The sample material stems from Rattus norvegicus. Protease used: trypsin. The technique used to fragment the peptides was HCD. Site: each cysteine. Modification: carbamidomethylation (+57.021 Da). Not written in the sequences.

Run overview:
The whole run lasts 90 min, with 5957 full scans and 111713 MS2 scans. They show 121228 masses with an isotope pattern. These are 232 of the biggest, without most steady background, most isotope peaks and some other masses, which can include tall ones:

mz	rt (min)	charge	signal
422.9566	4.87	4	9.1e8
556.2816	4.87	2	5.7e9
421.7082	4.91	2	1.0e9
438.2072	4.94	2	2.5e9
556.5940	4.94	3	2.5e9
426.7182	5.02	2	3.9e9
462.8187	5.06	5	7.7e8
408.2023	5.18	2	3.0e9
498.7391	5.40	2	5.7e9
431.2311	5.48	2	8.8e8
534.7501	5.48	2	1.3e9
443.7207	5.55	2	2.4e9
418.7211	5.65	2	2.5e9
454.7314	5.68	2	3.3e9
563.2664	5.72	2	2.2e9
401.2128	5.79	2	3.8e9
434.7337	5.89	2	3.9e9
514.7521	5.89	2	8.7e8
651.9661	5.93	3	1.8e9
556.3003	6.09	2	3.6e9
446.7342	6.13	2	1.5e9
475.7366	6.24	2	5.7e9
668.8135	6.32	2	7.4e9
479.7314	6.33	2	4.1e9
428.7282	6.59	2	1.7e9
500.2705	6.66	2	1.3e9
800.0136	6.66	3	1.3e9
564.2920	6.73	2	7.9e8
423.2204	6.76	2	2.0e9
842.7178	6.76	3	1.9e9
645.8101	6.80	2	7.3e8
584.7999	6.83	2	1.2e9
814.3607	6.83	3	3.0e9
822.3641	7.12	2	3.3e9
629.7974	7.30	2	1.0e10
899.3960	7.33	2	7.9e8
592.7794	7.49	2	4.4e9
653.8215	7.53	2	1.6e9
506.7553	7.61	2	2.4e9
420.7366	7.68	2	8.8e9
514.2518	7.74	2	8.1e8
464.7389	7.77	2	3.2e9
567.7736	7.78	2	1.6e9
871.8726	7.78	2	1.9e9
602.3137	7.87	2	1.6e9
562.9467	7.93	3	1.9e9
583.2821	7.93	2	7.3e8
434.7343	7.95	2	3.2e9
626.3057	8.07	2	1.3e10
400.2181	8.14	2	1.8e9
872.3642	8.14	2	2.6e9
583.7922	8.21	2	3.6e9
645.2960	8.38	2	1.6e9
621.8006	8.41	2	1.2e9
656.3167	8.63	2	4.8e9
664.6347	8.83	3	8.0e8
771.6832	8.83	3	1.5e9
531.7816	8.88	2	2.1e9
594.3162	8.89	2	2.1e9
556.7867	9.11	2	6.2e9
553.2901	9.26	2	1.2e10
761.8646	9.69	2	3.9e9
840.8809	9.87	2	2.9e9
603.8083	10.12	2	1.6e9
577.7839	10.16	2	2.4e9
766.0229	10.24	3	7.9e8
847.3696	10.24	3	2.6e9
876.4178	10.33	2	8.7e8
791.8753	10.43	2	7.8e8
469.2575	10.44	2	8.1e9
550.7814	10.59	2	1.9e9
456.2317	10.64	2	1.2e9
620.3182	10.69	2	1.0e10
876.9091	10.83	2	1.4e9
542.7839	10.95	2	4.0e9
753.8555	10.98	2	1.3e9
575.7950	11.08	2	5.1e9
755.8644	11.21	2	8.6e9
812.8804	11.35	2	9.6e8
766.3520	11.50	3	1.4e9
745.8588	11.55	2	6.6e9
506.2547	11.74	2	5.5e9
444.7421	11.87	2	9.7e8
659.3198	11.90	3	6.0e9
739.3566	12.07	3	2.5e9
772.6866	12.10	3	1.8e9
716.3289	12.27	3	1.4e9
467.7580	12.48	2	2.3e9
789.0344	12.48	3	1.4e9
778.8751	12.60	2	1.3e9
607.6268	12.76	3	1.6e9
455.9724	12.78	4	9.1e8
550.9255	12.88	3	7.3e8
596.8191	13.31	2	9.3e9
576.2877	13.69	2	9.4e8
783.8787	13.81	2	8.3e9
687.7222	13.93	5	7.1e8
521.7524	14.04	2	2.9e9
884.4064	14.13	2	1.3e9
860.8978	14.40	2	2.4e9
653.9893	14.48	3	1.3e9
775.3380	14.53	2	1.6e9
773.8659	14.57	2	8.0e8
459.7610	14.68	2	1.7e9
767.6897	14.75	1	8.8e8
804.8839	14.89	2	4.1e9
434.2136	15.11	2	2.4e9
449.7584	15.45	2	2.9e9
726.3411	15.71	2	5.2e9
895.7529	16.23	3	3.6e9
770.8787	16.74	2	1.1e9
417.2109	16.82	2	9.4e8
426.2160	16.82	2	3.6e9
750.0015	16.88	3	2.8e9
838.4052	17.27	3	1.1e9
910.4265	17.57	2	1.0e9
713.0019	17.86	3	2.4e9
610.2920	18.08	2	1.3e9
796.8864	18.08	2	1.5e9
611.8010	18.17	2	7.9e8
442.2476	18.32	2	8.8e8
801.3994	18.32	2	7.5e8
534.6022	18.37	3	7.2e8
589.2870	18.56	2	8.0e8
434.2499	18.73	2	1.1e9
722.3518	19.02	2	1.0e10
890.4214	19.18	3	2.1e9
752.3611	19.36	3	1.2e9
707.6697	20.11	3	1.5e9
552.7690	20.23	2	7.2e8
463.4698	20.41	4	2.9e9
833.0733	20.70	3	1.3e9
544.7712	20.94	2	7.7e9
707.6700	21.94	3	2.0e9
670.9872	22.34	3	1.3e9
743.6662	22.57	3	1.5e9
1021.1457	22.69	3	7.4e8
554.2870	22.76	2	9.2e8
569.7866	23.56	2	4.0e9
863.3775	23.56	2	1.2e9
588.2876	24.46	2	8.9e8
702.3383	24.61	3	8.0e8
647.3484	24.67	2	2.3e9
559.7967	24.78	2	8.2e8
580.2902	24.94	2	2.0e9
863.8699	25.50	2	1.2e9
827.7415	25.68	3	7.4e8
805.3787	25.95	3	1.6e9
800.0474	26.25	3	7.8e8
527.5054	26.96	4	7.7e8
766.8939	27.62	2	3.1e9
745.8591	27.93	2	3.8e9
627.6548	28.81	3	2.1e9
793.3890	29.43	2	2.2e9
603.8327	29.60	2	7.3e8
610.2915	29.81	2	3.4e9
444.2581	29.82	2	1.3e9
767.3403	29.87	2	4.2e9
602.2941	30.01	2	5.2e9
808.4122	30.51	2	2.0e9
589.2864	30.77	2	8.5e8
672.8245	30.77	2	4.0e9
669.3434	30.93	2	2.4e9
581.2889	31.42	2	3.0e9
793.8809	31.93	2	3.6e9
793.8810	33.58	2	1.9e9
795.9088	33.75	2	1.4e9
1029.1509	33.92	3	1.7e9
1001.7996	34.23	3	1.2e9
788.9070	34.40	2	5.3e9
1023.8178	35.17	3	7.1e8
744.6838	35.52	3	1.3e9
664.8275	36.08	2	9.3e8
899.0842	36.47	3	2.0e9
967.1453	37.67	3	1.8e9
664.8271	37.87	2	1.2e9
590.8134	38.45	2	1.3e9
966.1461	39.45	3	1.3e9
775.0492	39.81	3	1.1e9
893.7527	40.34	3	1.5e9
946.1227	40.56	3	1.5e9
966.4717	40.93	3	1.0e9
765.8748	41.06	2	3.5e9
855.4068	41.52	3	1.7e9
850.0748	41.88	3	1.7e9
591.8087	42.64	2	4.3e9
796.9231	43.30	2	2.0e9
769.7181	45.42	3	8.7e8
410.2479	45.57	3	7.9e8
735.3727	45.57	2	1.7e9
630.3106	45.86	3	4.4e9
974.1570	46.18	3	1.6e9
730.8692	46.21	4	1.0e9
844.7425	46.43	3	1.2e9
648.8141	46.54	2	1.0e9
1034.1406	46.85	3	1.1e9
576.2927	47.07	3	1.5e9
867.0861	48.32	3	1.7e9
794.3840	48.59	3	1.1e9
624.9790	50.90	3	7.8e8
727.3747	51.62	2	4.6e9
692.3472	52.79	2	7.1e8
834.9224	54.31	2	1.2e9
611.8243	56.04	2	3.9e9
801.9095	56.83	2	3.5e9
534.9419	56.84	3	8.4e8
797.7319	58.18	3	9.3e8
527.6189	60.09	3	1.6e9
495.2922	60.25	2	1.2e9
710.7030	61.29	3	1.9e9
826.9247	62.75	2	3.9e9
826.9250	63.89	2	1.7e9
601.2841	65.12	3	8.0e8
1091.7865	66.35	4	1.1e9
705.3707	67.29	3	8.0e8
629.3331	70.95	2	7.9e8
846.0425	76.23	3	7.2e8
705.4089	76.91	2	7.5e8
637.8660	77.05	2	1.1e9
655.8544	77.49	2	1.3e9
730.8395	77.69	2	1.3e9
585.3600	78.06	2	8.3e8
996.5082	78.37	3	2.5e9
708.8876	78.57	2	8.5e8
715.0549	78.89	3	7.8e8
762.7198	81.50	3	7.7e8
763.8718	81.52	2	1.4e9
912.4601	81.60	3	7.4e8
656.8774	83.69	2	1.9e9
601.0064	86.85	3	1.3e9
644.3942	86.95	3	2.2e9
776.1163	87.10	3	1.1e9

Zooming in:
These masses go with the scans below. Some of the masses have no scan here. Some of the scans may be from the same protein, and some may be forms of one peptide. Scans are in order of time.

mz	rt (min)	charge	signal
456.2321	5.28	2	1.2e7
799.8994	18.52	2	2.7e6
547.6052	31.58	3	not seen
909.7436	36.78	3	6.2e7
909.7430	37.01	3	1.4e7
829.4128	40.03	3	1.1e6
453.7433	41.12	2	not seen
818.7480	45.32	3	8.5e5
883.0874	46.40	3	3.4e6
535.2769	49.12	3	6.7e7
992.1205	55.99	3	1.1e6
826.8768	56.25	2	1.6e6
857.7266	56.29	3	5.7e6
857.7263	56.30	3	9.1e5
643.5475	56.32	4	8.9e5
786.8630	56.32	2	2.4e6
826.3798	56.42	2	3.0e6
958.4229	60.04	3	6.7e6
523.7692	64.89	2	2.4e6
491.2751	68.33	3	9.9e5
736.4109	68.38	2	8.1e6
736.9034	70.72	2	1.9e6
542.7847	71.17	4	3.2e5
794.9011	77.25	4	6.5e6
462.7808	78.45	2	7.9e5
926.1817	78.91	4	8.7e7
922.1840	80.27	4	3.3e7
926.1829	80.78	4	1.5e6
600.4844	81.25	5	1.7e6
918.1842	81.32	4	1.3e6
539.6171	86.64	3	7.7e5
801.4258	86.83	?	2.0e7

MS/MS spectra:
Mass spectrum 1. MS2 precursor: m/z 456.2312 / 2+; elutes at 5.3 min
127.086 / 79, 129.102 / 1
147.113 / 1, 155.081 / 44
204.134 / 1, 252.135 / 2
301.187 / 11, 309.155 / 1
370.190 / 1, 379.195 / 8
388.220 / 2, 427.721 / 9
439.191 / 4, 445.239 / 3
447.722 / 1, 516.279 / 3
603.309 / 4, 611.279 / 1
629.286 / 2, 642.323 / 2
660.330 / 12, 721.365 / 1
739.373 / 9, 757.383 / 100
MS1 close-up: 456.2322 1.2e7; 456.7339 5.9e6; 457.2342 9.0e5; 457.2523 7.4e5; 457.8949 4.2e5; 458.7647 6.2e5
Matched peaks:
y1 147.113
y2 204.134
y3 301.187
y4 388.220
y5 445.239
y6 516.279
y7 603.309
y8 660.330
y9 757.383
y9++ 379.195
y10++ 427.721
b2 155.081
b3 252.135
b4 309.155
b8 611.279
y1-H2O 129.102
y8-H2O 642.323
y9-H2O 739.373
y9-H2O++ 370.190
a2 127.086
precursor-NH3++ 447.722
Leading candidate: GPPGSAGSPGK
Match confidence: confident
Other contenders: none close
From: Collagen alpha-1(I) chain (Col1a1, P02454)

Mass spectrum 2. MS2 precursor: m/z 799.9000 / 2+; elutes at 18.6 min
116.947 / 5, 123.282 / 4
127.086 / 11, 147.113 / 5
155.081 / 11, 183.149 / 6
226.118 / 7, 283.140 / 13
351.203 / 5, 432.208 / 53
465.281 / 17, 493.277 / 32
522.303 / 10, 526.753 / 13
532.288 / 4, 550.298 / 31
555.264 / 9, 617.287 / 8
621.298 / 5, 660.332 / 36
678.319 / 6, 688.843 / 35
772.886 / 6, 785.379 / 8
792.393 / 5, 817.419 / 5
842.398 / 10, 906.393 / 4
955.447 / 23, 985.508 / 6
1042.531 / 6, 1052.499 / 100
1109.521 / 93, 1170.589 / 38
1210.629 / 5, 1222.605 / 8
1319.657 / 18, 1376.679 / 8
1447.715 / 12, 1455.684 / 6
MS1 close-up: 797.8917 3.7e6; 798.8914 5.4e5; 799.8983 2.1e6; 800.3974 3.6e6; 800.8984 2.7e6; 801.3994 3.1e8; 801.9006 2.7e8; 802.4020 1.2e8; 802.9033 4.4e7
Matched peaks:
y1 147.113
y10 1042.531
y12 1210.629
b12-H2O 1109.521
Leading candidate: SETAPAETTAPAPVEK
Match confidence: possible
Other contenders: none close
From: Histone H1.5 (H1-5, D3ZBN0), if the peptide is right

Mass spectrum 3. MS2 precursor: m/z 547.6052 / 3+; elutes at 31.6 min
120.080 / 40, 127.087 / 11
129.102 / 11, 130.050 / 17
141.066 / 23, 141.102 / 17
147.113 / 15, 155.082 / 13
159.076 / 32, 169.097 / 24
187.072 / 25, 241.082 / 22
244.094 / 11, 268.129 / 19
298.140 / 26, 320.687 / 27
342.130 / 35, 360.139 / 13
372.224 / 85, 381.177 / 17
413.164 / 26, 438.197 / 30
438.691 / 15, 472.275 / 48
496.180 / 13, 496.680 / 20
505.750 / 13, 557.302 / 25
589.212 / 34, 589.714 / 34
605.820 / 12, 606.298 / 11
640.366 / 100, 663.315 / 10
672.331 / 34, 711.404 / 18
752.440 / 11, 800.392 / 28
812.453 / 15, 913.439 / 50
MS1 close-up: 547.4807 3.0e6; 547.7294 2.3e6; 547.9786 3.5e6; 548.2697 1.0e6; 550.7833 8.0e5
Matched peaks:
y1 147.113
y4 472.275
y6 640.366
y6++ 320.687
y7 711.404
y8 812.453
y12++ 605.820
b1 130.050
b3 360.139
y1-H2O 129.102
b2-H2O 241.082
b3-H2O 342.130
b4-H2O 413.164
internal PAE 298.140
Leading candidate: [+42.0106]-SETAPAETTAPAPVEK
Match confidence: confident
Other contenders: none close
From: Histone H1.5 (H1-5, D3ZBN0)

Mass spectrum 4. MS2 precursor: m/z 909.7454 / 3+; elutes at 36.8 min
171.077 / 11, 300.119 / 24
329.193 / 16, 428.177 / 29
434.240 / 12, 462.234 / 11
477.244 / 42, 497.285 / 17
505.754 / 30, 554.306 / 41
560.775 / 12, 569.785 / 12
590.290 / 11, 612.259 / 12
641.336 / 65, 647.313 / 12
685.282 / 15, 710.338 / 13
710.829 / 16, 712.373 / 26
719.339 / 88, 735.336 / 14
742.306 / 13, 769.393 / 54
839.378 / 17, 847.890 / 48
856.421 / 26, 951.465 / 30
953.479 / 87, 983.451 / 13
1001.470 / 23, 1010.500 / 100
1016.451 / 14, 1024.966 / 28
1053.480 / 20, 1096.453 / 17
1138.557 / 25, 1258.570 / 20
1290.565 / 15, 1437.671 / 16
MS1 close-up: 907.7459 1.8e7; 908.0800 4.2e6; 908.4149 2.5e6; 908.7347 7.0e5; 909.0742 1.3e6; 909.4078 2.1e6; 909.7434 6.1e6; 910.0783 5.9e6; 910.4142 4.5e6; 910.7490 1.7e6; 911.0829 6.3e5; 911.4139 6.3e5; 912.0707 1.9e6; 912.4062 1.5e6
Matched peaks: -
Leading candidate: unassigned

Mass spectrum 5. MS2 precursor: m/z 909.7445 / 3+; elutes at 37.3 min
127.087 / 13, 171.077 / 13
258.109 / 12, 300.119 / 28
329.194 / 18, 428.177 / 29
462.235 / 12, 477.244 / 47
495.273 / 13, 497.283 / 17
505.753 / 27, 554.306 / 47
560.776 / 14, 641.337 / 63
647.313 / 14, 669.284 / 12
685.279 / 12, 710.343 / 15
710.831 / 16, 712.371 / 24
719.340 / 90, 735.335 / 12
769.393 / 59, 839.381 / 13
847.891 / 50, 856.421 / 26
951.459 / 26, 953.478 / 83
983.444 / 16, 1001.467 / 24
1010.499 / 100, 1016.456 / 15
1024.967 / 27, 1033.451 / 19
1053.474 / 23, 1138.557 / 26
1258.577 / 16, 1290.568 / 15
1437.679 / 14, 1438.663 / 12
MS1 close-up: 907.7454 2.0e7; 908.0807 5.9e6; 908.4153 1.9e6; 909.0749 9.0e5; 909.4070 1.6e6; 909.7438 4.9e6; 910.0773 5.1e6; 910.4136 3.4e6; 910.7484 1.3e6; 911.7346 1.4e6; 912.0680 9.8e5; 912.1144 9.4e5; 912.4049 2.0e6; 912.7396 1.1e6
Matched peaks:
y3 329.194
y5 497.283
y6 554.306
y7 641.337
y8 712.371
y9 769.393
y10 856.421
b5 462.235
b7 647.313
y11-H2O 951.459
internal P[+15.9949]GS 258.109
internal P[+15.9949]GE 300.119
internal P[+15.9949]GEQ 428.177
Leading candidate: GFSGLQGP[+15.9949]P[+15.9949]GSP[+15.9949]GSP[+15.9949]GEQGP[+15.9949]SGASGPAGPR
Match confidence: possible
Other contenders: none close
From: Collagen alpha-1(I) chain (Col1a1, P02454), if the peptide is right

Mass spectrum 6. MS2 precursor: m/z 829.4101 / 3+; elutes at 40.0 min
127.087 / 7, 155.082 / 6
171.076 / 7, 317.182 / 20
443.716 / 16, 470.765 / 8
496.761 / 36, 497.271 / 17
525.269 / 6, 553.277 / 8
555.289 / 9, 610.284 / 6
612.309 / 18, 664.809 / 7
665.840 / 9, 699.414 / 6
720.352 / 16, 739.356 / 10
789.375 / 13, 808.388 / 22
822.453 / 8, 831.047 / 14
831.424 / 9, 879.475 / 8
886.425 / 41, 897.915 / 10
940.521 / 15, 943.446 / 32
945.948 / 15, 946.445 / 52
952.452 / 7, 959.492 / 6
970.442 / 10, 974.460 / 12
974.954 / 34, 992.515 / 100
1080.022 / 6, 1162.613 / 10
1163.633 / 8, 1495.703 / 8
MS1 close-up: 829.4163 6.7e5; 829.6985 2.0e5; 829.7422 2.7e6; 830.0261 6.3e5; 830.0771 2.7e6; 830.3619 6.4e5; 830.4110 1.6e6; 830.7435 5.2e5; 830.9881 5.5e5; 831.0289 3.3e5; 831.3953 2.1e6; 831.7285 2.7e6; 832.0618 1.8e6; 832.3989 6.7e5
Matched peaks:
y5 555.289
y6 612.309
y8 822.453
y9 879.475
y10 992.515
y10++ 496.761
y12 1162.613
b2 155.082
b17-NH3++ 739.356
a2 127.087
Leading candidate: GPP[+15.9949]GSAGSP[+15.9949]GKDGLNGLP[+15.9949]GPIGP[+15.9949]P[+15.9949]GPR
Match confidence: unlikely
Other contenders: GPP[+15.9949]GSAGSP[+15.9949]GKDGLNGLP[+15.9949]GPIGPP[+15.9949]GP[+15.9949]R, unlikely
From: Collagen alpha-1(I) chain (Col1a1, P02454), if the peptide is right

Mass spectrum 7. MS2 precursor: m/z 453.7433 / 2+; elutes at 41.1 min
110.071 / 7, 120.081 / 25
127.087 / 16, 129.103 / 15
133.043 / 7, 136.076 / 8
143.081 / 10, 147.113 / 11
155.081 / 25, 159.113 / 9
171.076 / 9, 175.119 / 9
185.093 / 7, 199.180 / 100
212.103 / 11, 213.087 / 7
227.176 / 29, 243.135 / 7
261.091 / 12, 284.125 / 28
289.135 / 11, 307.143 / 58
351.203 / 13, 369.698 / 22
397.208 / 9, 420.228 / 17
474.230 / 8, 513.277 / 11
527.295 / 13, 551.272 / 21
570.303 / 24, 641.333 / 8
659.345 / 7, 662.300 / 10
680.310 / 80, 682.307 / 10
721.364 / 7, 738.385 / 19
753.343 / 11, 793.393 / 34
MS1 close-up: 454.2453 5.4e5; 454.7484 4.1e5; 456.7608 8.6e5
Matched peaks:
y1 147.113
y2 307.143
y3 420.228
y4 551.272
y5 680.310
y6 793.393
y6++ 397.208
b2 227.176
y1-H2O 129.103
y2-H2O 289.135
y5-H2O 662.300
a2 199.180
internal LE 243.135
internal EM 261.091
imm. C(cam) 133.043
Leading candidate: LLEMICK
Match confidence: confident
Other contenders: none close
From: Calcium homeostasis modulator protein 5 (Calhm5, Q5FWS4)

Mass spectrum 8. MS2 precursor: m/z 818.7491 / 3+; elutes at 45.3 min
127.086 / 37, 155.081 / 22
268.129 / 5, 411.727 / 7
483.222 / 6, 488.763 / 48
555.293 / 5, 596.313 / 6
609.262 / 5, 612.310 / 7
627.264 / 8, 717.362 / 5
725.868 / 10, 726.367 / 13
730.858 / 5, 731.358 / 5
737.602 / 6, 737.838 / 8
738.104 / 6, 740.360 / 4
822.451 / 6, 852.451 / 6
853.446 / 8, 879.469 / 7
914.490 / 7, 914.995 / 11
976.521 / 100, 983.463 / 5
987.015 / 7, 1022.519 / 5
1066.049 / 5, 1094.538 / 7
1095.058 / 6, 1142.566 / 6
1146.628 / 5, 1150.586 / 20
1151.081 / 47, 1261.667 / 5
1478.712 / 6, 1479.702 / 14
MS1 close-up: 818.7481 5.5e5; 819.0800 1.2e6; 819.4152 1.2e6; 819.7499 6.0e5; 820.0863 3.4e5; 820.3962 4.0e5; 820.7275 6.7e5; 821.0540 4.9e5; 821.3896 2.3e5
Matched peaks:
y5 555.293
y6 612.310
y8 822.451
y8++ 411.727
y9 879.469
y10 976.521
y10++ 488.763
y12 1146.628
y19++ 914.490
y25++ 1150.586
b2 155.081
b3 268.129
b6 483.222
b17 1478.712
b8-H2O 609.262
b17-H2O++ 730.858
b17-NH3++ 731.358
a2 127.086
y19++ M+1 914.995
y25++ M+1 1151.081
Leading candidate: GPP[+15.9949]GSAGSPGKDGLNGLPGPIGP[+15.9949]P[+15.9949]GPR
Match confidence: unlikely
Other contenders: GPP[+15.9949]GSAGSPGKDGLNGLPGPIGPP[+15.9949]GP[+15.9949]R, unlikely
From: Collagen alpha-1(I) chain (Col1a1, P02454), if the peptide is right

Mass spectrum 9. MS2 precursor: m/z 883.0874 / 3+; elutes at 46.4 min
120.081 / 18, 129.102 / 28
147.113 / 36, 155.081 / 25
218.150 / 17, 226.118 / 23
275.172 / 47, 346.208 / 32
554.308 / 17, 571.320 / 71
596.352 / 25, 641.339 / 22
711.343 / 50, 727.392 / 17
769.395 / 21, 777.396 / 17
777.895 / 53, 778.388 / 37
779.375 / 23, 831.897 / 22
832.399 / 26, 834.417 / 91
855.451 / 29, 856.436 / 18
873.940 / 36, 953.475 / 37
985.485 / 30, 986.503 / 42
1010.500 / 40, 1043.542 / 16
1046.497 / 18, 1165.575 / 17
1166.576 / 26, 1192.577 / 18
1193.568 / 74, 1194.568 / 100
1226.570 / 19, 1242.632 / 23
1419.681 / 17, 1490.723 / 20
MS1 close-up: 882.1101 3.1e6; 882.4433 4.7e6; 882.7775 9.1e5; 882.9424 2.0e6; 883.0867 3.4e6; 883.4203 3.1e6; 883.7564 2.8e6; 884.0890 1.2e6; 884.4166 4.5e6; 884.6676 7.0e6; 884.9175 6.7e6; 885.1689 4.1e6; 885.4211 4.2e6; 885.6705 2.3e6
Matched peaks:
y6 554.308
y7 641.339
y9 769.395
y10 856.436
y11 953.475
y12 1010.500
y16++ 711.343
y19++ 831.897
b11 985.485
b14 1226.570
y17-H2O 1490.723
internal GPA 226.118
imm. F 120.081
y19++ M+1 832.399
Leading candidate: GFSGLQGPPGSPGSPGEQGPSGASGPAGPR
Match confidence: probable
Other contenders: none close
From: Collagen alpha-1(I) chain (Col1a1, P02454)

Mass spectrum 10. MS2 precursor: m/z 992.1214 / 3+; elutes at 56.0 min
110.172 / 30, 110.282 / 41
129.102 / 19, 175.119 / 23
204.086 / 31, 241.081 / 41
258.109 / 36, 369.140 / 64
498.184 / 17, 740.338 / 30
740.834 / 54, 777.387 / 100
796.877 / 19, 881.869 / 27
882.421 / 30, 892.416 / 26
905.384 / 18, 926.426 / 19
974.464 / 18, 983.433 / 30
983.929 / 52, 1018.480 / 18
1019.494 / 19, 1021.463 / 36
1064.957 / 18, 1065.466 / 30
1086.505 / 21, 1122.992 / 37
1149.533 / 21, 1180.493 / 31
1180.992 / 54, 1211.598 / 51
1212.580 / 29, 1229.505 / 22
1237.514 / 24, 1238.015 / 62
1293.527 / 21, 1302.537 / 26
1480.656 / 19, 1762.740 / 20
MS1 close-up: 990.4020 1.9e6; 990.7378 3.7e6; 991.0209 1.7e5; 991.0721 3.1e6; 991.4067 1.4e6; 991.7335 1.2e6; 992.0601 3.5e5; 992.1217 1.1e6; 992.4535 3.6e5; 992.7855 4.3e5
Matched peaks:
y1 175.119
y6 777.387
y7 892.416
y8 1021.463
y9 1149.533
y14 1762.740
y14++ 881.869
y18++ 1086.505
b12 1211.598
Leading candidate: GDGTDLQDPAKIPEEEEQEDPYLNDR isolated at M+1
Match confidence: probable
Other contenders: none close
From: Fibulin-1 (Fbln1, D3ZQ25)

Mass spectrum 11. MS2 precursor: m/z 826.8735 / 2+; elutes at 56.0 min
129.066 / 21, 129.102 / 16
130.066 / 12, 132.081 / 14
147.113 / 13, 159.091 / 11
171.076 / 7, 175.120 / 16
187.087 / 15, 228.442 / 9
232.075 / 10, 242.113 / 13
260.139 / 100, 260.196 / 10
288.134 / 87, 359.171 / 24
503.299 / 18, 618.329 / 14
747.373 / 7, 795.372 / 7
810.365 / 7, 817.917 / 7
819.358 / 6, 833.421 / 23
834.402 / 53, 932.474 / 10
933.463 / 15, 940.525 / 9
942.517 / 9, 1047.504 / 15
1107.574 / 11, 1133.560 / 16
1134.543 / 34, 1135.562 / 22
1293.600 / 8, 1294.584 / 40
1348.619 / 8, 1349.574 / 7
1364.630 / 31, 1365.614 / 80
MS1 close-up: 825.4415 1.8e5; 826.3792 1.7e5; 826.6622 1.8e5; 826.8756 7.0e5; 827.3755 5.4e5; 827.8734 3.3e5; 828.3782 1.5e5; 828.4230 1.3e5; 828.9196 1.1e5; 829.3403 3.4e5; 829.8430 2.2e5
Matched peaks:
y1 147.113
y2 260.196
y4 503.299
y5 618.329
y6 747.373
y7 834.402
y8 933.463
y9 1047.504
y10 1134.543
y11 1294.584
y12 1365.614
b2 288.134
b3 359.171
b7 819.358
y1-H2O 129.102
a2 260.139
internal AC 232.075
imm. W 159.091
Leading candidate: TWACSNVSEN[+0.9840]GWLK
Match confidence: confident
Other contenders: none close
From: Epithelial membrane protein 3 (Emp3, Q9QYW5)

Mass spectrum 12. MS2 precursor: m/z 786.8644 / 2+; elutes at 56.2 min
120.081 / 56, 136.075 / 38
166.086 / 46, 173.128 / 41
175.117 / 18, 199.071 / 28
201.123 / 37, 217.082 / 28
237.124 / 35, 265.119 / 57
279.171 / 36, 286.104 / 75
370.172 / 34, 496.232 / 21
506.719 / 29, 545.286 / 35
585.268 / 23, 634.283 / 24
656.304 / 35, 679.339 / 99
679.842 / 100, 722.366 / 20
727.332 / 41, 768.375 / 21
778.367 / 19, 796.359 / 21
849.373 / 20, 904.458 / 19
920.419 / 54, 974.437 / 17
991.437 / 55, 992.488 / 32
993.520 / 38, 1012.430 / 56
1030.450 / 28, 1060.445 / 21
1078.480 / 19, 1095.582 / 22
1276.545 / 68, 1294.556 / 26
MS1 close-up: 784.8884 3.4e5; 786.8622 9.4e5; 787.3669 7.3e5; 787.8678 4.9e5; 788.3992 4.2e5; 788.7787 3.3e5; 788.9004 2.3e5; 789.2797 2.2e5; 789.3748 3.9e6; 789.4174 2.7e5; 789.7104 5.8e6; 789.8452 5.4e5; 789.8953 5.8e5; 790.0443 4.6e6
Matched peaks:
y1 166.086
y2 279.171
b2 265.119
b6 634.283
b9 849.373
b10 920.419
b12 1078.480
b14 1294.556
b14-H2O 1276.545
a2 237.124
internal PSGQ 370.172
imm. F 120.081
imm. Y 136.075
Leading candidate: YTPSGQSGAAASESLF
Match confidence: confident
Other contenders: none close
From: Fructose-bisphosphate aldolase A (Aldoa, P05065)

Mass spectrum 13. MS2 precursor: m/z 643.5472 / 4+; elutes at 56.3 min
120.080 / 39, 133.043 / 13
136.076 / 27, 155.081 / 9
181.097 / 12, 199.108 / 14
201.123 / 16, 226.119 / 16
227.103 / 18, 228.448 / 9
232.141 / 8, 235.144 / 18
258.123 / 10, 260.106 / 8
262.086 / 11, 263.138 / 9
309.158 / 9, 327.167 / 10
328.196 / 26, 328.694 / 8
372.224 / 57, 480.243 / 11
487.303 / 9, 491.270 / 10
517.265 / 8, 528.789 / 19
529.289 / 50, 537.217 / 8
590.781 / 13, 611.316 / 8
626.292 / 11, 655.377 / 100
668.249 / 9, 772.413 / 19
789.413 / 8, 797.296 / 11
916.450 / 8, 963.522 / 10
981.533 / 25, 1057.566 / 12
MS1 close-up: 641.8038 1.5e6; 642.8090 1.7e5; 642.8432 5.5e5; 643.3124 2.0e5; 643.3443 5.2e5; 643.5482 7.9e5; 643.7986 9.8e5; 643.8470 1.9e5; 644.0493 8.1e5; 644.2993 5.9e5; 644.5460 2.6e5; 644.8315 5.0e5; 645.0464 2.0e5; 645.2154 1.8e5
Matched peaks:
y3 372.224
y6 655.377
y6++ 328.196
y9 981.533
y9++ 491.270
b2 263.138
b4 537.217
b5 668.249
b6 797.296
y9-H2O 963.522
a2 235.144
internal PT-H2O 181.097
internal PT 199.108
internal QP 226.119
internal CV 260.106
internal TC 262.086
internal PTQ-H2O 309.158
internal PTQ 327.167
imm. F 120.080
imm. C(cam) 133.043
imm. Y 136.076
Leading candidate: VYCNMETGQTCVFPTQPSVPQK
Match confidence: probable
Other contenders: none close
From: Collagen alpha-1(I) chain (Col1a1, P02454)

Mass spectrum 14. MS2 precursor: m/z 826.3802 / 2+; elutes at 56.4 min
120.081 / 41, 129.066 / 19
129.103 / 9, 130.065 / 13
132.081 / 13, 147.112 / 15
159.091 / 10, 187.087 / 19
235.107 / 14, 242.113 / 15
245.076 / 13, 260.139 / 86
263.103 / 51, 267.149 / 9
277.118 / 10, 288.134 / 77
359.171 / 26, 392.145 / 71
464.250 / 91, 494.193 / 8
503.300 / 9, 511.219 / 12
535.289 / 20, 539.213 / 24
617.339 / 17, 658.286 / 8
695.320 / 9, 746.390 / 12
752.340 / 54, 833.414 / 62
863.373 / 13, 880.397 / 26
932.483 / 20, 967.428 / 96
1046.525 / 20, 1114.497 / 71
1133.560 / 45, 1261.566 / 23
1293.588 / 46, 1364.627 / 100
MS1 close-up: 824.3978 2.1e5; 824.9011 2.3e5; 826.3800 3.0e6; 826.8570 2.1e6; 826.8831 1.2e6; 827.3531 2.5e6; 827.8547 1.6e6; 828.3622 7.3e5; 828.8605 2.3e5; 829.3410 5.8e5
Against scan 11, this peptide measures about 0.99 Da lighter. The peaks in common include that scan's b2, b3, y1 and y4. Shifted by that mass: that scan's y5 to 617.339, y6 to 746.390, y7 to 833.414, y8 to 932.483, y9 to 1046.525.
Matched peaks:
y1 147.112
y4 503.300
y5 617.339
y6 746.390
y7 833.414
y8 932.483
y9 1046.525
y10 1133.560
y11 1293.588
y12 1364.627
b2 288.134
b3 359.171
y1-H2O 129.103
a2 260.139
imm. W 159.091
Leading candidate: TWACSNVSENGWLK
Match confidence: confident
Other contenders: none close
From: Epithelial membrane protein 3 (Emp3, Q9QYW5)

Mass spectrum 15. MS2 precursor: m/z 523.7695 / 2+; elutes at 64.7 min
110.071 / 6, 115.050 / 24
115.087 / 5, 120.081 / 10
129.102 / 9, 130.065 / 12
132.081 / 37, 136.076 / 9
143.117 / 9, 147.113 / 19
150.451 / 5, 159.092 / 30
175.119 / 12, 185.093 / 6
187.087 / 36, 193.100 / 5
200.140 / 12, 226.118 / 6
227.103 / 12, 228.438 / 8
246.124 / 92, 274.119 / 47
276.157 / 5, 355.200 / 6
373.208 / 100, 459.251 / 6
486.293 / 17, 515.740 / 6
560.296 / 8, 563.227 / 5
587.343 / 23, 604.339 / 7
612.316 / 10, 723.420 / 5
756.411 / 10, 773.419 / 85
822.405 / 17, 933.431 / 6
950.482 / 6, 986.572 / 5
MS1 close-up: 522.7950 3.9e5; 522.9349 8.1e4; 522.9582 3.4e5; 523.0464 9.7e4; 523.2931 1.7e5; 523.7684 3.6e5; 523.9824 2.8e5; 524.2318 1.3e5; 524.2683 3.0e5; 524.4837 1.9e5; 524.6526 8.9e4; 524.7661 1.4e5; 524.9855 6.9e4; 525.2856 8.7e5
Matched peaks:
y1 147.113
y2 276.157
y3 373.208
y4 486.293
y5 587.343
y6 773.419
b2 274.119
y1-H2O 129.102
y3-H2O 355.200
a2 246.124
internal PE 227.103
imm. W 159.092
Leading candidate: SWWTLPEK
Match confidence: confident
Other contenders: none close
From: Epithelial membrane protein 3 (Emp3, Q9QYW5)

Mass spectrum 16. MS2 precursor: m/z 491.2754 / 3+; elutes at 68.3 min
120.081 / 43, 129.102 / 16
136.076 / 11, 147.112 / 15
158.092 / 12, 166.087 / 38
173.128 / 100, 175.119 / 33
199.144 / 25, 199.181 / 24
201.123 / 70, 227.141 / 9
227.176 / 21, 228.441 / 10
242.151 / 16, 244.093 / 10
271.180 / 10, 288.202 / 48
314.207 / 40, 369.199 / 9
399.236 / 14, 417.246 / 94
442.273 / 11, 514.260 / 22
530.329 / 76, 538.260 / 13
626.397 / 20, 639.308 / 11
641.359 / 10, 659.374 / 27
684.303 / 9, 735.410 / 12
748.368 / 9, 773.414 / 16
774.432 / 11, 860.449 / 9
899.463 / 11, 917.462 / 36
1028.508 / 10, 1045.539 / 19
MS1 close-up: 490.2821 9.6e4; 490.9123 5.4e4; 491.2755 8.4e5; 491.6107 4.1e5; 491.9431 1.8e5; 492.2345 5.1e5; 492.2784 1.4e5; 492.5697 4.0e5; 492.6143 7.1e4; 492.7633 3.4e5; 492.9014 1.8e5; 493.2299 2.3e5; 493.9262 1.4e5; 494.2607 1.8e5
Matched peaks:
y1 175.119
y2 288.202
y3 417.246
y4 530.329
y5 659.374
y6 773.414
y7 860.449
y8 917.462
b2 201.123
b3 314.207
y1-NH3 158.092
y2-NH3 271.180
y3-H2O 399.236
y5-H2O 641.359
y8-H2O 899.463
y9-NH3 1028.508
y9-H2O++ 514.260
a2 173.128
internal LL-CO 199.181
internal LL 227.176
internal LQ 242.151
internal NE 244.093
Leading candidate: SLLLQGSNEIELR
Match confidence: confident
Other contenders: none close
From: Collagen alpha-1(I) chain (Col1a1, P02454)

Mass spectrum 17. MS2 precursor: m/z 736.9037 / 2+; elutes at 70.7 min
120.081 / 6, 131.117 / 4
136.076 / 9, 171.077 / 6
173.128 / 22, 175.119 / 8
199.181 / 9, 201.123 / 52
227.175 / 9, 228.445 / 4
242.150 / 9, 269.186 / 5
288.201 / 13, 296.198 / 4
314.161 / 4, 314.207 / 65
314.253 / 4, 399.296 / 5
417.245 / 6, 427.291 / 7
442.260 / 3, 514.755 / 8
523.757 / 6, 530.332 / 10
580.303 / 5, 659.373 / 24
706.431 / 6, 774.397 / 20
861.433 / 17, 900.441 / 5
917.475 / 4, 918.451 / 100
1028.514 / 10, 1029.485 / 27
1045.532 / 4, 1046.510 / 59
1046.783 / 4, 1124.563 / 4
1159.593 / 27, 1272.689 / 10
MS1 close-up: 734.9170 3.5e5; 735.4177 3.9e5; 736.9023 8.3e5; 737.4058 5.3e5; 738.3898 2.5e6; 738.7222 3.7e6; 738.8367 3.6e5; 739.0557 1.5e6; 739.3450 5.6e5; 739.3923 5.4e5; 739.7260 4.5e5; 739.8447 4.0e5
Against scan 16, the neutral mass is about 0.99 Da heavier. The peaks in common include that scan's b2, b3, y1, y2, y3, y4 and y5. Moved by the same mass: that scan's y6 to 774.397, y7 to 861.433, y8 to 918.451.
Matched peaks:
y1 175.119
y2 288.201
y3 417.245
y4 530.332
y5 659.373
y6 774.397
y7 861.433
y8 918.451
y9 1046.510
y9++ 523.757
y10 1159.593
y10++ 580.303
y11 1272.689
b2 201.123
b3 314.207
b4 427.291
y8-H2O 900.441
y9-NH3 1029.485
y9-H2O++ 514.755
b3-H2O 296.198
a2 173.128
a4 399.296
internal LL-CO 199.181
internal LL 227.175
internal LQ 242.150
Leading candidate: SLLLQGSN[+0.9840]EIELR
Match confidence: confident
Other contenders: none close
From: Collagen alpha-1(I) chain (Col1a1, P02454)

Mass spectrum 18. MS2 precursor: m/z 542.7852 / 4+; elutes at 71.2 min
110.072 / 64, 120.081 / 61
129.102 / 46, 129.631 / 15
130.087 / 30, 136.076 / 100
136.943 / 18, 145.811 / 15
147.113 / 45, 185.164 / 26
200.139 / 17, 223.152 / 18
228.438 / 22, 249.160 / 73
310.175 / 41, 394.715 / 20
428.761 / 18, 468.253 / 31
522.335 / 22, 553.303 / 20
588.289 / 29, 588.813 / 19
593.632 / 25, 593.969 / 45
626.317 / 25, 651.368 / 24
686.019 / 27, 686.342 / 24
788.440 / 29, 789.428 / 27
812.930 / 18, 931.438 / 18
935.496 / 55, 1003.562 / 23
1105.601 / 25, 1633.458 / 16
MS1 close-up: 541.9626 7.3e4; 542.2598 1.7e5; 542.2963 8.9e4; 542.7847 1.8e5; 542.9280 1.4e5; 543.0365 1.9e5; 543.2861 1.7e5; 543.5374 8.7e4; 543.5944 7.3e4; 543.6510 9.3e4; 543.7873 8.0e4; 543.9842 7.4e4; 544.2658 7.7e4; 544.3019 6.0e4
Matched peaks:
y1 147.113
y2 310.175
y5 651.368
y6++ 394.715
y7 935.496
y7++ 468.253
y9 1105.601
y9++ 553.303
y15+++ 593.632
y1-H2O 129.102
y1-NH3 130.087
a2 249.160
imm. H 110.072
imm. F 120.081
imm. Y 136.076
y15+++ M+1 593.969
Leading candidate: IYIHSYNTAAVFHELVYK
Match confidence: confident
Other contenders: none close
From: Serine/threonine-protein kinase TBK1 (Tbk1, D4A7D3)

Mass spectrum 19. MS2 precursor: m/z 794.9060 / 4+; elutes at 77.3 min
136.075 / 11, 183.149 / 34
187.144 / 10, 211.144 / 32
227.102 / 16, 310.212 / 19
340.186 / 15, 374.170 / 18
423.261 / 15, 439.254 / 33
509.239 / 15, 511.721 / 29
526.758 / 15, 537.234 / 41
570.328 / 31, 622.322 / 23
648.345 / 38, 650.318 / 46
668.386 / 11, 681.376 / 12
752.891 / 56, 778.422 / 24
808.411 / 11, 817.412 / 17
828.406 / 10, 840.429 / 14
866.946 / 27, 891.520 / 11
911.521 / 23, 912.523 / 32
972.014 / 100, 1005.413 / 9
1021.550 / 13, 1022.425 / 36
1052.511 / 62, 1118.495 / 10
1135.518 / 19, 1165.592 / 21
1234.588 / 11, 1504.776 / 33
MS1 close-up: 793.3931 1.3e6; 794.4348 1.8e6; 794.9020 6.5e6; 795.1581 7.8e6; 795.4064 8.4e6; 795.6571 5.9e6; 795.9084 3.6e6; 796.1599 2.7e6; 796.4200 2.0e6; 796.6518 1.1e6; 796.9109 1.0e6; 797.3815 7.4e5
Matched peaks:
y5 668.386
y7 840.429
y9 1052.511
y9++ 526.758
y10 1165.592
y13 1504.776
y13++ 752.891
y14++ 817.412
y15++ 866.946
y17++ 972.014
y17+++ 648.345
y18++ 1021.550
b10 1135.518
b11 1234.588
y14-H2O++ 808.411
b9-NH3 1005.413
b10-NH3 1118.495
internal PI-CO 183.149
internal PI 211.144
internal EP 227.102
internal IVP 310.212
internal PEI 340.186
internal PIVE 439.254
imm. Y 136.075
Leading candidate: YASICQQNGIVPIVEPEILPDGDHDLKR
Match confidence: probable
Other contenders: none close
From: Fructose-bisphosphate aldolase A (Aldoa, P05065) (or a close relative)

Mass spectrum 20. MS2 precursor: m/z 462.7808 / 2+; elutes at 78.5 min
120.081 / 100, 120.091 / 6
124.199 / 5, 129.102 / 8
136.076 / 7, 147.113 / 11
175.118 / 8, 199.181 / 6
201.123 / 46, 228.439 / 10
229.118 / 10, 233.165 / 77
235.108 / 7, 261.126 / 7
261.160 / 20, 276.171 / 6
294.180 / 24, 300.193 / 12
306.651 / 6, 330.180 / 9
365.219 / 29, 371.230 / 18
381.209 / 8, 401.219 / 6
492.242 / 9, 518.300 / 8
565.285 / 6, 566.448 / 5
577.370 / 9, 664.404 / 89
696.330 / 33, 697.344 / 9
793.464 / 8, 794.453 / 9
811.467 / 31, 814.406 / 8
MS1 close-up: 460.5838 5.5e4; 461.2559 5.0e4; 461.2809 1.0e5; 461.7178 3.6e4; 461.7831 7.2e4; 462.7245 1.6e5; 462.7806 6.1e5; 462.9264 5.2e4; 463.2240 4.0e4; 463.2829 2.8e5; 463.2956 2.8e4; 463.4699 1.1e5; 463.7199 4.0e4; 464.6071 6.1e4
Matched peaks:
y1 147.113
y2 294.180
y3 365.219
y5 577.370
y6 664.404
y7 811.467
b2 261.160
y1-H2O 129.102
y2-H2O 276.171
y7-H2O 793.464
y7-NH3 794.453
b3-H2O 330.180
a2 233.165
internal SL 201.123
internal FS 235.108
internal SLV 300.193
internal SLVA 371.230
imm. F 120.081
Leading candidate: LFSLVAFK
Match confidence: confident
Other contenders: none close
From: Calcium homeostasis modulator protein 5 (Calhm5, Q5FWS4)

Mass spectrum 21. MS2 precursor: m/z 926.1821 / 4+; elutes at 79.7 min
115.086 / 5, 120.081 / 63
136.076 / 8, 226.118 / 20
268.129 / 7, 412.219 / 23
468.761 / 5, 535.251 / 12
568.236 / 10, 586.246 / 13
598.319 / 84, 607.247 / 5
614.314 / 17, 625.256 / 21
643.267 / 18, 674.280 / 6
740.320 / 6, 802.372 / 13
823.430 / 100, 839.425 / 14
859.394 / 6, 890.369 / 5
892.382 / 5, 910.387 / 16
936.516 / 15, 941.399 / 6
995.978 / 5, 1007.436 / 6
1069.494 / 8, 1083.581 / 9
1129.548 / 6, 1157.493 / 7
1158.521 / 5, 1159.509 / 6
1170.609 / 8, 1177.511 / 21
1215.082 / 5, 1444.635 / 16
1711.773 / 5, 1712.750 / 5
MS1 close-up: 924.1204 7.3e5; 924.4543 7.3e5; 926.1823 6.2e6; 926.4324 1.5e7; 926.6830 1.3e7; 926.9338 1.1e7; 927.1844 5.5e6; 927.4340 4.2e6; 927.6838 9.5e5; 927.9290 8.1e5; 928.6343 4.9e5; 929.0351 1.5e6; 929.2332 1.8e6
Matched peaks:
y5 598.319
y7 823.430
y7++ 412.219
y8 936.516
y8++ 468.761
y9 1083.581
y10 1170.609
y18++ 995.978
y21++ 1129.548
b7 586.246
b8 643.267
b9 740.320
b11 910.387
b12 1007.436
b14 1177.511
b17 1444.635
b7-H2O 568.236
b8-H2O 625.256
b11-H2O 892.382
b14-H2O 1159.509
internal PQ 226.118
internal GPP[+15.9949] 268.129
internal PP[+15.9949]GPP[+15.9949]G 535.251
imm. F 120.081
imm. Y 136.076
Leading candidate: TGDSGPAGPP[+15.9949]GPP[+15.9949]GPP[+15.9949]GPP[+15.9949]GPPSGGYDFSFLPQPPQEK
Match confidence: unlikely
Other contenders: none close
From: Collagen alpha-1(I) chain (Col1a1, P02454), if the peptide is right

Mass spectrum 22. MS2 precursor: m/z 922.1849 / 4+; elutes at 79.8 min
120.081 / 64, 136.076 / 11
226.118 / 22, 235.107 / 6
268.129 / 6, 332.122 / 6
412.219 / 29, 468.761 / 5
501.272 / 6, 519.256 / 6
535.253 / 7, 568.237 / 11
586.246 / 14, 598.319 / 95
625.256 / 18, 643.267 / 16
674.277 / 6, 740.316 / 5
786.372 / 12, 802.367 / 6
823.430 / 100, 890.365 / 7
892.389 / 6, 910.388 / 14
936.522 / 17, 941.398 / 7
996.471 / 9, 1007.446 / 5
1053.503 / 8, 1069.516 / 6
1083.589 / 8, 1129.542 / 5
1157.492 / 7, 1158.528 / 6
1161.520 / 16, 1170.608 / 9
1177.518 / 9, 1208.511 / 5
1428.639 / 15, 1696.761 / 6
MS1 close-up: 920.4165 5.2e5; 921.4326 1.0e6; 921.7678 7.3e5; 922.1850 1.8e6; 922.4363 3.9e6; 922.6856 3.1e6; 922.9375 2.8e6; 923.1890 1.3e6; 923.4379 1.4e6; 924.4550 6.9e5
Matched peaks:
y4 501.272
y5 598.319
y7 823.430
y7++ 412.219
y8 936.522
y8++ 468.761
y9 1083.589
y10 1170.608
y21++ 1129.542
b7 586.246
b8 643.267
b9 740.316
b11 910.388
b12 1007.446
b14 1161.520
b17 1428.639
b7-H2O 568.237
b8-H2O 625.256
b11-H2O 892.389
internal PQ 226.118
internal FS 235.107
internal GPP[+15.9949] 268.129
internal PP[+15.9949]GPPG 519.256
internal PP[+15.9949]GPP[+15.9949]G 535.253
imm. F 120.081
imm. Y 136.076
Leading candidate: TGDSGPAGPP[+15.9949]GPPGPP[+15.9949]GPP[+15.9949]GPPSGGYDFSFLPQPPQEK
Match confidence: unlikely
Other contenders: TGDSGPAGPP[+15.9949]GPP[+15.9949]GPPGPP[+15.9949]GPPSGGYDFSFLPQPPQEK, unlikely
From: Collagen alpha-1(I) chain (Col1a1, P02454), if the peptide is right

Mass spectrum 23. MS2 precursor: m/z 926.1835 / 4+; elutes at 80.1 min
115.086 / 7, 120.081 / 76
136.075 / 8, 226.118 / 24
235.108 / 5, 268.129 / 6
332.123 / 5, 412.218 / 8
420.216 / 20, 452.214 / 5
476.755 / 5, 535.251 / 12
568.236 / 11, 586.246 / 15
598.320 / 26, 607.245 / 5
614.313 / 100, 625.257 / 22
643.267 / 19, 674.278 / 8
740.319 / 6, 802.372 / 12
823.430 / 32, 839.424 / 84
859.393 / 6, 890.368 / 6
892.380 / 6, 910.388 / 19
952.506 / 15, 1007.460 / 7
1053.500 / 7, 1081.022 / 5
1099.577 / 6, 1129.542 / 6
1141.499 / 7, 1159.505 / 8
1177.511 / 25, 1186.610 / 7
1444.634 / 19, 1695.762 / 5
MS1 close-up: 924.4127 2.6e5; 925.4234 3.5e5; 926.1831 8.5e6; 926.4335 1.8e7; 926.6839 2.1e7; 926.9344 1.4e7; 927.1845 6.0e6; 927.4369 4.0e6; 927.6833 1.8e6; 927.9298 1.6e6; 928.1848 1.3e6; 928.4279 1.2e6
Matched peaks:
y5 614.313
y7 839.424
y7++ 420.216
y8 952.506
y8++ 476.755
y9 1099.577
y10 1186.610
y20++ 1081.022
y21++ 1129.542
b7 586.246
b8 643.267
b9 740.319
b11 910.388
b14 1177.511
b17 1444.634
b20 1695.762
b7-H2O 568.236
b8-H2O 625.257
b11-H2O 892.380
b14-H2O 1159.505
internal PQ 226.118
internal FS 235.108
internal GPP[+15.9949] 268.129
internal PP[+15.9949]GPP[+15.9949]G 535.251
imm. F 120.081
imm. Y 136.075
Leading candidate: TGDSGPAGPP[+15.9949]GPP[+15.9949]GPP[+15.9949]GPPGPPSGGYDFSFLPQPP[+15.9949]QEK
Match confidence: unlikely
Other contenders: TGDSGPAGPP[+15.9949]GPP[+15.9949]GPP[+15.9949]GPPGPPSGGYDFSFLPQP[+15.9949]PQEK, unlikely; TGDSGPAGPP[+15.9949]GPP[+15.9949]GPP[+15.9949]GPPGPPSGGYDFSFLP[+15.9949]QPPQEK, unlikely
From: Collagen alpha-1(I) chain (Col1a1, P02454), if the peptide is right

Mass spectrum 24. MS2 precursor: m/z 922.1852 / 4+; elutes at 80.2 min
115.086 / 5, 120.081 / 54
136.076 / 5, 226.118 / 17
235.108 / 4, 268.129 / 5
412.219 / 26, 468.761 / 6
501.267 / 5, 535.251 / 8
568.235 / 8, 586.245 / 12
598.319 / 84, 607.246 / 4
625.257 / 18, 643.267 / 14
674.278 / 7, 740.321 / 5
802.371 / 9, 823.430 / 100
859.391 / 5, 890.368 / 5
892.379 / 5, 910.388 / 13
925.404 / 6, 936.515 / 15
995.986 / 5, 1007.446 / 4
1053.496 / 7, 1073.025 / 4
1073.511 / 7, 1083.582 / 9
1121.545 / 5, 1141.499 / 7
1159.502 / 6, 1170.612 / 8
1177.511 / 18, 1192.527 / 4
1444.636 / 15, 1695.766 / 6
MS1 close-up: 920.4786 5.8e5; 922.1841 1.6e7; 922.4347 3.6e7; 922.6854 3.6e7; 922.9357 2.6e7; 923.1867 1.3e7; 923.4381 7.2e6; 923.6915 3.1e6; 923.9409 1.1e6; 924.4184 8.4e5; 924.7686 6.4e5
Matched peaks:
y4 501.267
y5 598.319
y7 823.430
y7++ 412.219
y8 936.515
y8++ 468.761
y9 1083.582
y10 1170.612
y18++ 995.986
y20++ 1073.025
y21++ 1121.545
b7 586.245
b8 643.267
b9 740.321
b11 910.388
b12 1007.446
b14 1177.511
b17 1444.636
b20 1695.766
b7-H2O 568.235
b8-H2O 625.257
b11-H2O 892.379
b14-H2O 1159.502
internal PQ 226.118
internal FS 235.108
internal GPP[+15.9949] 268.129
internal PP[+15.9949]GPP[+15.9949]G 535.251
imm. F 120.081
imm. Y 136.076
Leading candidate: TGDSGPAGPP[+15.9949]GPP[+15.9949]GPP[+15.9949]GPPGPPSGGYDFSFLPQPPQEK
Match confidence: unlikely
Other contenders: none close
From: Collagen alpha-1(I) chain (Col1a1, P02454), if the peptide is right

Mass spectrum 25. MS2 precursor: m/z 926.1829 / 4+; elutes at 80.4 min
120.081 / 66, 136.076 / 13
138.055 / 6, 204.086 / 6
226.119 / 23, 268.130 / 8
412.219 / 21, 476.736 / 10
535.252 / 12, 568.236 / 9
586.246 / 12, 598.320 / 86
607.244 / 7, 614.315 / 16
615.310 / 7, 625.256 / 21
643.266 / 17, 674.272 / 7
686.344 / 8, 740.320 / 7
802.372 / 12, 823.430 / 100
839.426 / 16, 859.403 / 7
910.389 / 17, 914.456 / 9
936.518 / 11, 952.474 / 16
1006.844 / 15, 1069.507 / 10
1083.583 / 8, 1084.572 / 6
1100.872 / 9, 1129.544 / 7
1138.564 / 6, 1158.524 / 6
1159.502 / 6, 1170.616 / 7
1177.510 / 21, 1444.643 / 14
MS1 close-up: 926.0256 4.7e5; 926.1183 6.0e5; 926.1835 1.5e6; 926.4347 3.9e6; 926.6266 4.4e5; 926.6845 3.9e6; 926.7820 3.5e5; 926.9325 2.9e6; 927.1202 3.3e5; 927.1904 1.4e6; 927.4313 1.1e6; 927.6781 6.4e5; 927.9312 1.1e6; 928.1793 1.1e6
Matched peaks:
y5 598.320
y7 823.430
y7++ 412.219
y8 936.518
y9 1083.583
y10 1170.616
y21++ 1129.544
b7 586.246
b8 643.266
b9 740.320
b11 910.389
b14 1177.510
b17 1444.643
b7-H2O 568.236
b8-H2O 625.256
b14-H2O 1159.502
internal PQ 226.119
internal GPP[+15.9949] 268.130
internal PP[+15.9949]GPP[+15.9949]G 535.252
imm. F 120.081
imm. Y 136.076
Leading candidate: TGDSGPAGPP[+15.9949]GPP[+15.9949]GPP[+15.9949]GPP[+15.9949]GPPSGGYDFSFLPQPPQEK
Match confidence: unlikely
Other contenders: none close
From: Collagen alpha-1(I) chain (Col1a1, P02454), if the peptide is right

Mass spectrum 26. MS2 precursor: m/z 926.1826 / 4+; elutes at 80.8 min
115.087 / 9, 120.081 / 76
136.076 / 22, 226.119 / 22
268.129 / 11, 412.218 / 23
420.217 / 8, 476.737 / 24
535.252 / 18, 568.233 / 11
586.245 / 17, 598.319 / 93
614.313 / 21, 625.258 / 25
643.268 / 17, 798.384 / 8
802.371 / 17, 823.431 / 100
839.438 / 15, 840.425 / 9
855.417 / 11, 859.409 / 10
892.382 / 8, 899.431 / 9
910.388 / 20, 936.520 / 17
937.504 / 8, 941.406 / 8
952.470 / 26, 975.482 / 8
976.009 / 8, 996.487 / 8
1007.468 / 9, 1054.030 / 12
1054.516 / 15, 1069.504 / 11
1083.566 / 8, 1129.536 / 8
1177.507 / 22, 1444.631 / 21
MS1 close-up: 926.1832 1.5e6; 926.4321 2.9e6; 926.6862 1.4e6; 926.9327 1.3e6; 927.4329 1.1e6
Matched peaks:
y5 598.319
y7 823.431
y7++ 412.218
y8 936.520
y9 1083.566
y13++ 798.384
y15++ 855.417
y21++ 1129.536
b7 586.245
b8 643.268
b11 910.388
b14 1177.507
b17 1444.631
b7-H2O 568.233
b8-H2O 625.258
b11-H2O 892.382
internal PQ 226.119
internal GPP[+15.9949] 268.129
internal PP[+15.9949]GPP[+15.9949]G 535.252
imm. F 120.081
imm. Y 136.076
Leading candidate: TGDSGPAGPP[+15.9949]GPP[+15.9949]GPP[+15.9949]GP[+15.9949]PGPPSGGYDFSFLPQPPQEK
Match confidence: unlikely
Other contenders: TGDSGPAGPP[+15.9949]GP[+15.9949]PGPP[+15.9949]GPP[+15.9949]GPPSGGYDFSFLPQPPQEK, unlikely
From: Collagen alpha-1(I) chain (Col1a1, P02454), if the peptide is right

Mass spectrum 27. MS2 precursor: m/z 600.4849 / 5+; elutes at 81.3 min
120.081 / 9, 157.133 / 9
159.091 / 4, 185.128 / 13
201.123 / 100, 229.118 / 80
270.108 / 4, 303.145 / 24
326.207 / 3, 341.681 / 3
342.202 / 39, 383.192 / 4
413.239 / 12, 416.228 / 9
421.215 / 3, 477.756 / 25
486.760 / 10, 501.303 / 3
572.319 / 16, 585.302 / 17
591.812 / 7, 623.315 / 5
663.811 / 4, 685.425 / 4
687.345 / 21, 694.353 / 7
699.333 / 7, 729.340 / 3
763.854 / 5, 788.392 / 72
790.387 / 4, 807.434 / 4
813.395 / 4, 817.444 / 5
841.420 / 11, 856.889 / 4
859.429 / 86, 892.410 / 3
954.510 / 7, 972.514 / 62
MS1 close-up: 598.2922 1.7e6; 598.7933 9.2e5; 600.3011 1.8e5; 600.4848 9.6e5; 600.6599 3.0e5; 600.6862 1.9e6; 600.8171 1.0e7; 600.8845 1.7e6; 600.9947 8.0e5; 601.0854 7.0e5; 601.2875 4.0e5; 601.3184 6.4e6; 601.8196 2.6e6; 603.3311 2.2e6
Matched peaks:
y11++ 663.811
y12++ 699.333
y13++ 763.854
y14++ 856.889
y15++ 892.410
y19+++ 729.340
b5 585.302
b6++ 341.681
b7 813.395
imm. F 120.081
imm. W 159.091
Leading candidate: KPDPFPMPSFAAWEAASELHSFHQDR
Match confidence: probable
Other contenders: none close
From: Calcium homeostasis modulator protein 5 (Calhm5, Q5FWS4)

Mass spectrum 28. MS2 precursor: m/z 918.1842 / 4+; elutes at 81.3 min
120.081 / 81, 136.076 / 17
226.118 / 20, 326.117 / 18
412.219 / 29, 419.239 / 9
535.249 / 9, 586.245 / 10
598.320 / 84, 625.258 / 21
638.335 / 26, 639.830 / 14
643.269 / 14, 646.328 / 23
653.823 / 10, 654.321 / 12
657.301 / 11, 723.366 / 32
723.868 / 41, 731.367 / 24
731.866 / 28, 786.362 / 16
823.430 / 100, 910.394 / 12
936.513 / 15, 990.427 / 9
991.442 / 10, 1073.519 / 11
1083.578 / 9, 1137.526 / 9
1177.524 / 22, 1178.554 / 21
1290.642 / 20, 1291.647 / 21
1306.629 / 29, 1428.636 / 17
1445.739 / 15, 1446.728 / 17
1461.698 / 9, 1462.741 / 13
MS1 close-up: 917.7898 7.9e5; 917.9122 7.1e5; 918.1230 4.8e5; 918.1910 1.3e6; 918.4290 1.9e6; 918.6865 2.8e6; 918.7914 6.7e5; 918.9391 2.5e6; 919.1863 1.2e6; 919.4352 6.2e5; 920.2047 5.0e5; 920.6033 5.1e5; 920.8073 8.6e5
Matched peaks:
y5 598.320
y7 823.430
y7++ 412.219
y8 936.513
y9 1083.578
b7 586.245
b8 643.269
b11 910.394
b17 1428.636
b8-H2O 625.258
internal PQ 226.118
internal PP[+15.9949]GPP[+15.9949]G 535.249
imm. F 120.081
imm. Y 136.076
Leading candidate: TGDSGPAGPP[+15.9949]GPP[+15.9949]GPPGPPGPPSGGYDFSFLPQPPQEK
Match confidence: unlikely
Other contenders: TGDSGPAGPP[+15.9949]GPPGPP[+15.9949]GPPGPPSGGYDFSFLPQPPQEK, unlikely
From: Collagen alpha-1(I) chain (Col1a1, P02454), if the peptide is right

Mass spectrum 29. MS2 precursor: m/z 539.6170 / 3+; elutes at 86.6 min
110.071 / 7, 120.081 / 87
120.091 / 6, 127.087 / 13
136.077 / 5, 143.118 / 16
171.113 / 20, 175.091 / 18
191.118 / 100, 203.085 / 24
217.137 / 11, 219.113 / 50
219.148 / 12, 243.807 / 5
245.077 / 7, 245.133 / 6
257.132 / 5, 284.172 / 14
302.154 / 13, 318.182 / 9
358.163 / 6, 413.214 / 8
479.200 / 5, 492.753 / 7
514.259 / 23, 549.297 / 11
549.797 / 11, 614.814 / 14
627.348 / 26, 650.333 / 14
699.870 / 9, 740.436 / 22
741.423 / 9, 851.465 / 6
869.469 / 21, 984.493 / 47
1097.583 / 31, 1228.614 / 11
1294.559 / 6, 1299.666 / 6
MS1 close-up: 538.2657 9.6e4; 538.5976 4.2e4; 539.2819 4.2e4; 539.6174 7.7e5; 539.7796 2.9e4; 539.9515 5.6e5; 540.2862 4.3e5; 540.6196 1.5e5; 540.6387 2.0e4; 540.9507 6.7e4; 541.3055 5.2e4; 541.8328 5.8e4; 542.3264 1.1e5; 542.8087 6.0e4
Matched peaks:
y2 284.172
y3 413.214
y4 514.259
y5 627.348
y6 740.436
y7 869.469
y8 984.493
y8++ 492.753
y9 1097.583
y9++ 549.297
y10 1228.614
y10++ 614.814
y11 1299.666
y11++ 650.333
y12++ 699.870
b2 219.113
b3 318.182
y7-H2O 851.465
a2 191.118
internal VA-CO 143.118
internal VA 171.113
internal AM-CO 175.091
internal AM 203.085
internal ML-CO 217.137
internal DE 245.077
internal ML 245.133
internal VAM 302.154
internal LDE 358.163
imm. H 110.071
imm. F 120.081
y9++ M+1 549.797
Leading candidate: AFVAMLDELLTEHK
Match confidence: confident
Other contenders: none close
From: Cytochrome P450 2D4 (Cyp2d4, Q64680)

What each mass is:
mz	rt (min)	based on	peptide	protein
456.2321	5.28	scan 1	GPPGSAGSPGK	Col1a1
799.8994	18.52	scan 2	SETAPAETTAPAPVEK (uncertain)	H1-5, if the peptide is right
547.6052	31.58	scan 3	[+42.0106]-SETAPAETTAPAPVEK	H1-5
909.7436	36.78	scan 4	unknown	-
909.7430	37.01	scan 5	GFSGLQGP[+15.9949]P[+15.9949]GSP[+15.9949]GSP[+15.9949]GEQGP[+15.9949]SGASGPAGPR (only a guess)	Col1a1, if the peptide is right
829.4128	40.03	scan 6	GPP[+15.9949]GSAGSP[+15.9949]GKDGLNGLP[+15.9949]GPIGP[+15.9949]P[+15.9949]GPR (only a guess)	Col1a1, if the peptide is right
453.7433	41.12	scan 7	LLEMICK	Calhm5
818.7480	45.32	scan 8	GPP[+15.9949]GSAGSPGKDGLNGLPGPIGP[+15.9949]P[+15.9949]GPR (only a guess)	Col1a1, if the peptide is right
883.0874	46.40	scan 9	GFSGLQGPPGSPGSPGEQGPSGASGPAGPR	Col1a1
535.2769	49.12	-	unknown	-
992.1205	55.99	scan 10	GDGTDLQDPAKIPEEEEQEDPYLNDR isolated at M+1	Fbln1
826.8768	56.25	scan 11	TWACSNVSEN[+0.9840]GWLK	Emp3
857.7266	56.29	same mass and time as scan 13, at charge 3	VYCNMETGQTCVFPTQPSVPQK	Col1a1
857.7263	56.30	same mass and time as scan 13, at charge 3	VYCNMETGQTCVFPTQPSVPQK	Col1a1
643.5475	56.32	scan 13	VYCNMETGQTCVFPTQPSVPQK	Col1a1
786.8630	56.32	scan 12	YTPSGQSGAAASESLF	Aldoa
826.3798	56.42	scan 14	TWACSNVSENGWLK	Emp3
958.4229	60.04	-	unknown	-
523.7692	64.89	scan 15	SWWTLPEK	Emp3
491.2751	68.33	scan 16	SLLLQGSNEIELR	Col1a1
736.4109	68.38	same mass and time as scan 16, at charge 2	SLLLQGSNEIELR	Col1a1
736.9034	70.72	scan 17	SLLLQGSN[+0.9840]EIELR	Col1a1
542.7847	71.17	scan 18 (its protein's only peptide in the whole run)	IYIHSYNTAAVFHELVYK	Tbk1 (rests on one peptide)
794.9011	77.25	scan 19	YASICQQNGIVPIVEPEILPDGDHDLKR	Aldoa (or a close relative)
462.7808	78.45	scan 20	LFSLVAFK	Calhm5
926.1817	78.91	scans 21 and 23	TGDSGPAGPP[+15.9949]GPP[+15.9949]GPP[+15.9949]GPP[+15.9949]GPPSGGYDFSFLPQPPQEK (only a guess)	Col1a1, if the peptide is right
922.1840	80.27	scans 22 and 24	TGDSGPAGPP[+15.9949]GPP[+15.9949]GPP[+15.9949]GPPGPPSGGYDFSFLPQPPQEK (only a guess)	Col1a1, if the peptide is right
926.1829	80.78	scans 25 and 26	TGDSGPAGPP[+15.9949]GPP[+15.9949]GPP[+15.9949]GPP[+15.9949]GPPSGGYDFSFLPQPPQEK (only a guess)	Col1a1, if the peptide is right
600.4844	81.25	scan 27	KPDPFPMPSFAAWEAASELHSFHQDR	Calhm5
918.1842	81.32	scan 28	TGDSGPAGPP[+15.9949]GPP[+15.9949]GPPGPPGPPSGGYDFSFLPQPPQEK (only a guess)	Col1a1, if the peptide is right
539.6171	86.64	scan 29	AFVAMLDELLTEHK	Cyp2d4
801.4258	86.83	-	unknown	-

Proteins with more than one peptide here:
- Scans 1, 9, 13, 16 and 17: 4 peptides of Collagen alpha-1(I) chain (Col1a1, P02454). These scans cover residues 1101-1141, 1278-1299 and 1376-1388 of its 1453 residues. Scans 5, 6, 8, 21, 22, 23, 24, 25, 26 and 28 may belong here too.
- Scans 7, 20 and 27: 3 peptides of Calcium homeostasis modulator protein 5 (Calhm5, Q5FWS4). These scans cover residues 33-40, 137-143 and 250-275 of its 309 residues.
- Scans 11, 14 and 15: 2 peptides of Epithelial membrane protein 3 (Emp3, Q9QYW5). These scans cover residues 27-34 and 51-64 of its 163 residues.
- Scans 12 and 19: 2 peptides of Fructose-bisphosphate aldolase A (Aldoa, P05065). These scans cover residues 174-201 and 343-358 of its 364 residues. 1 of the peptides could also come from a close relative.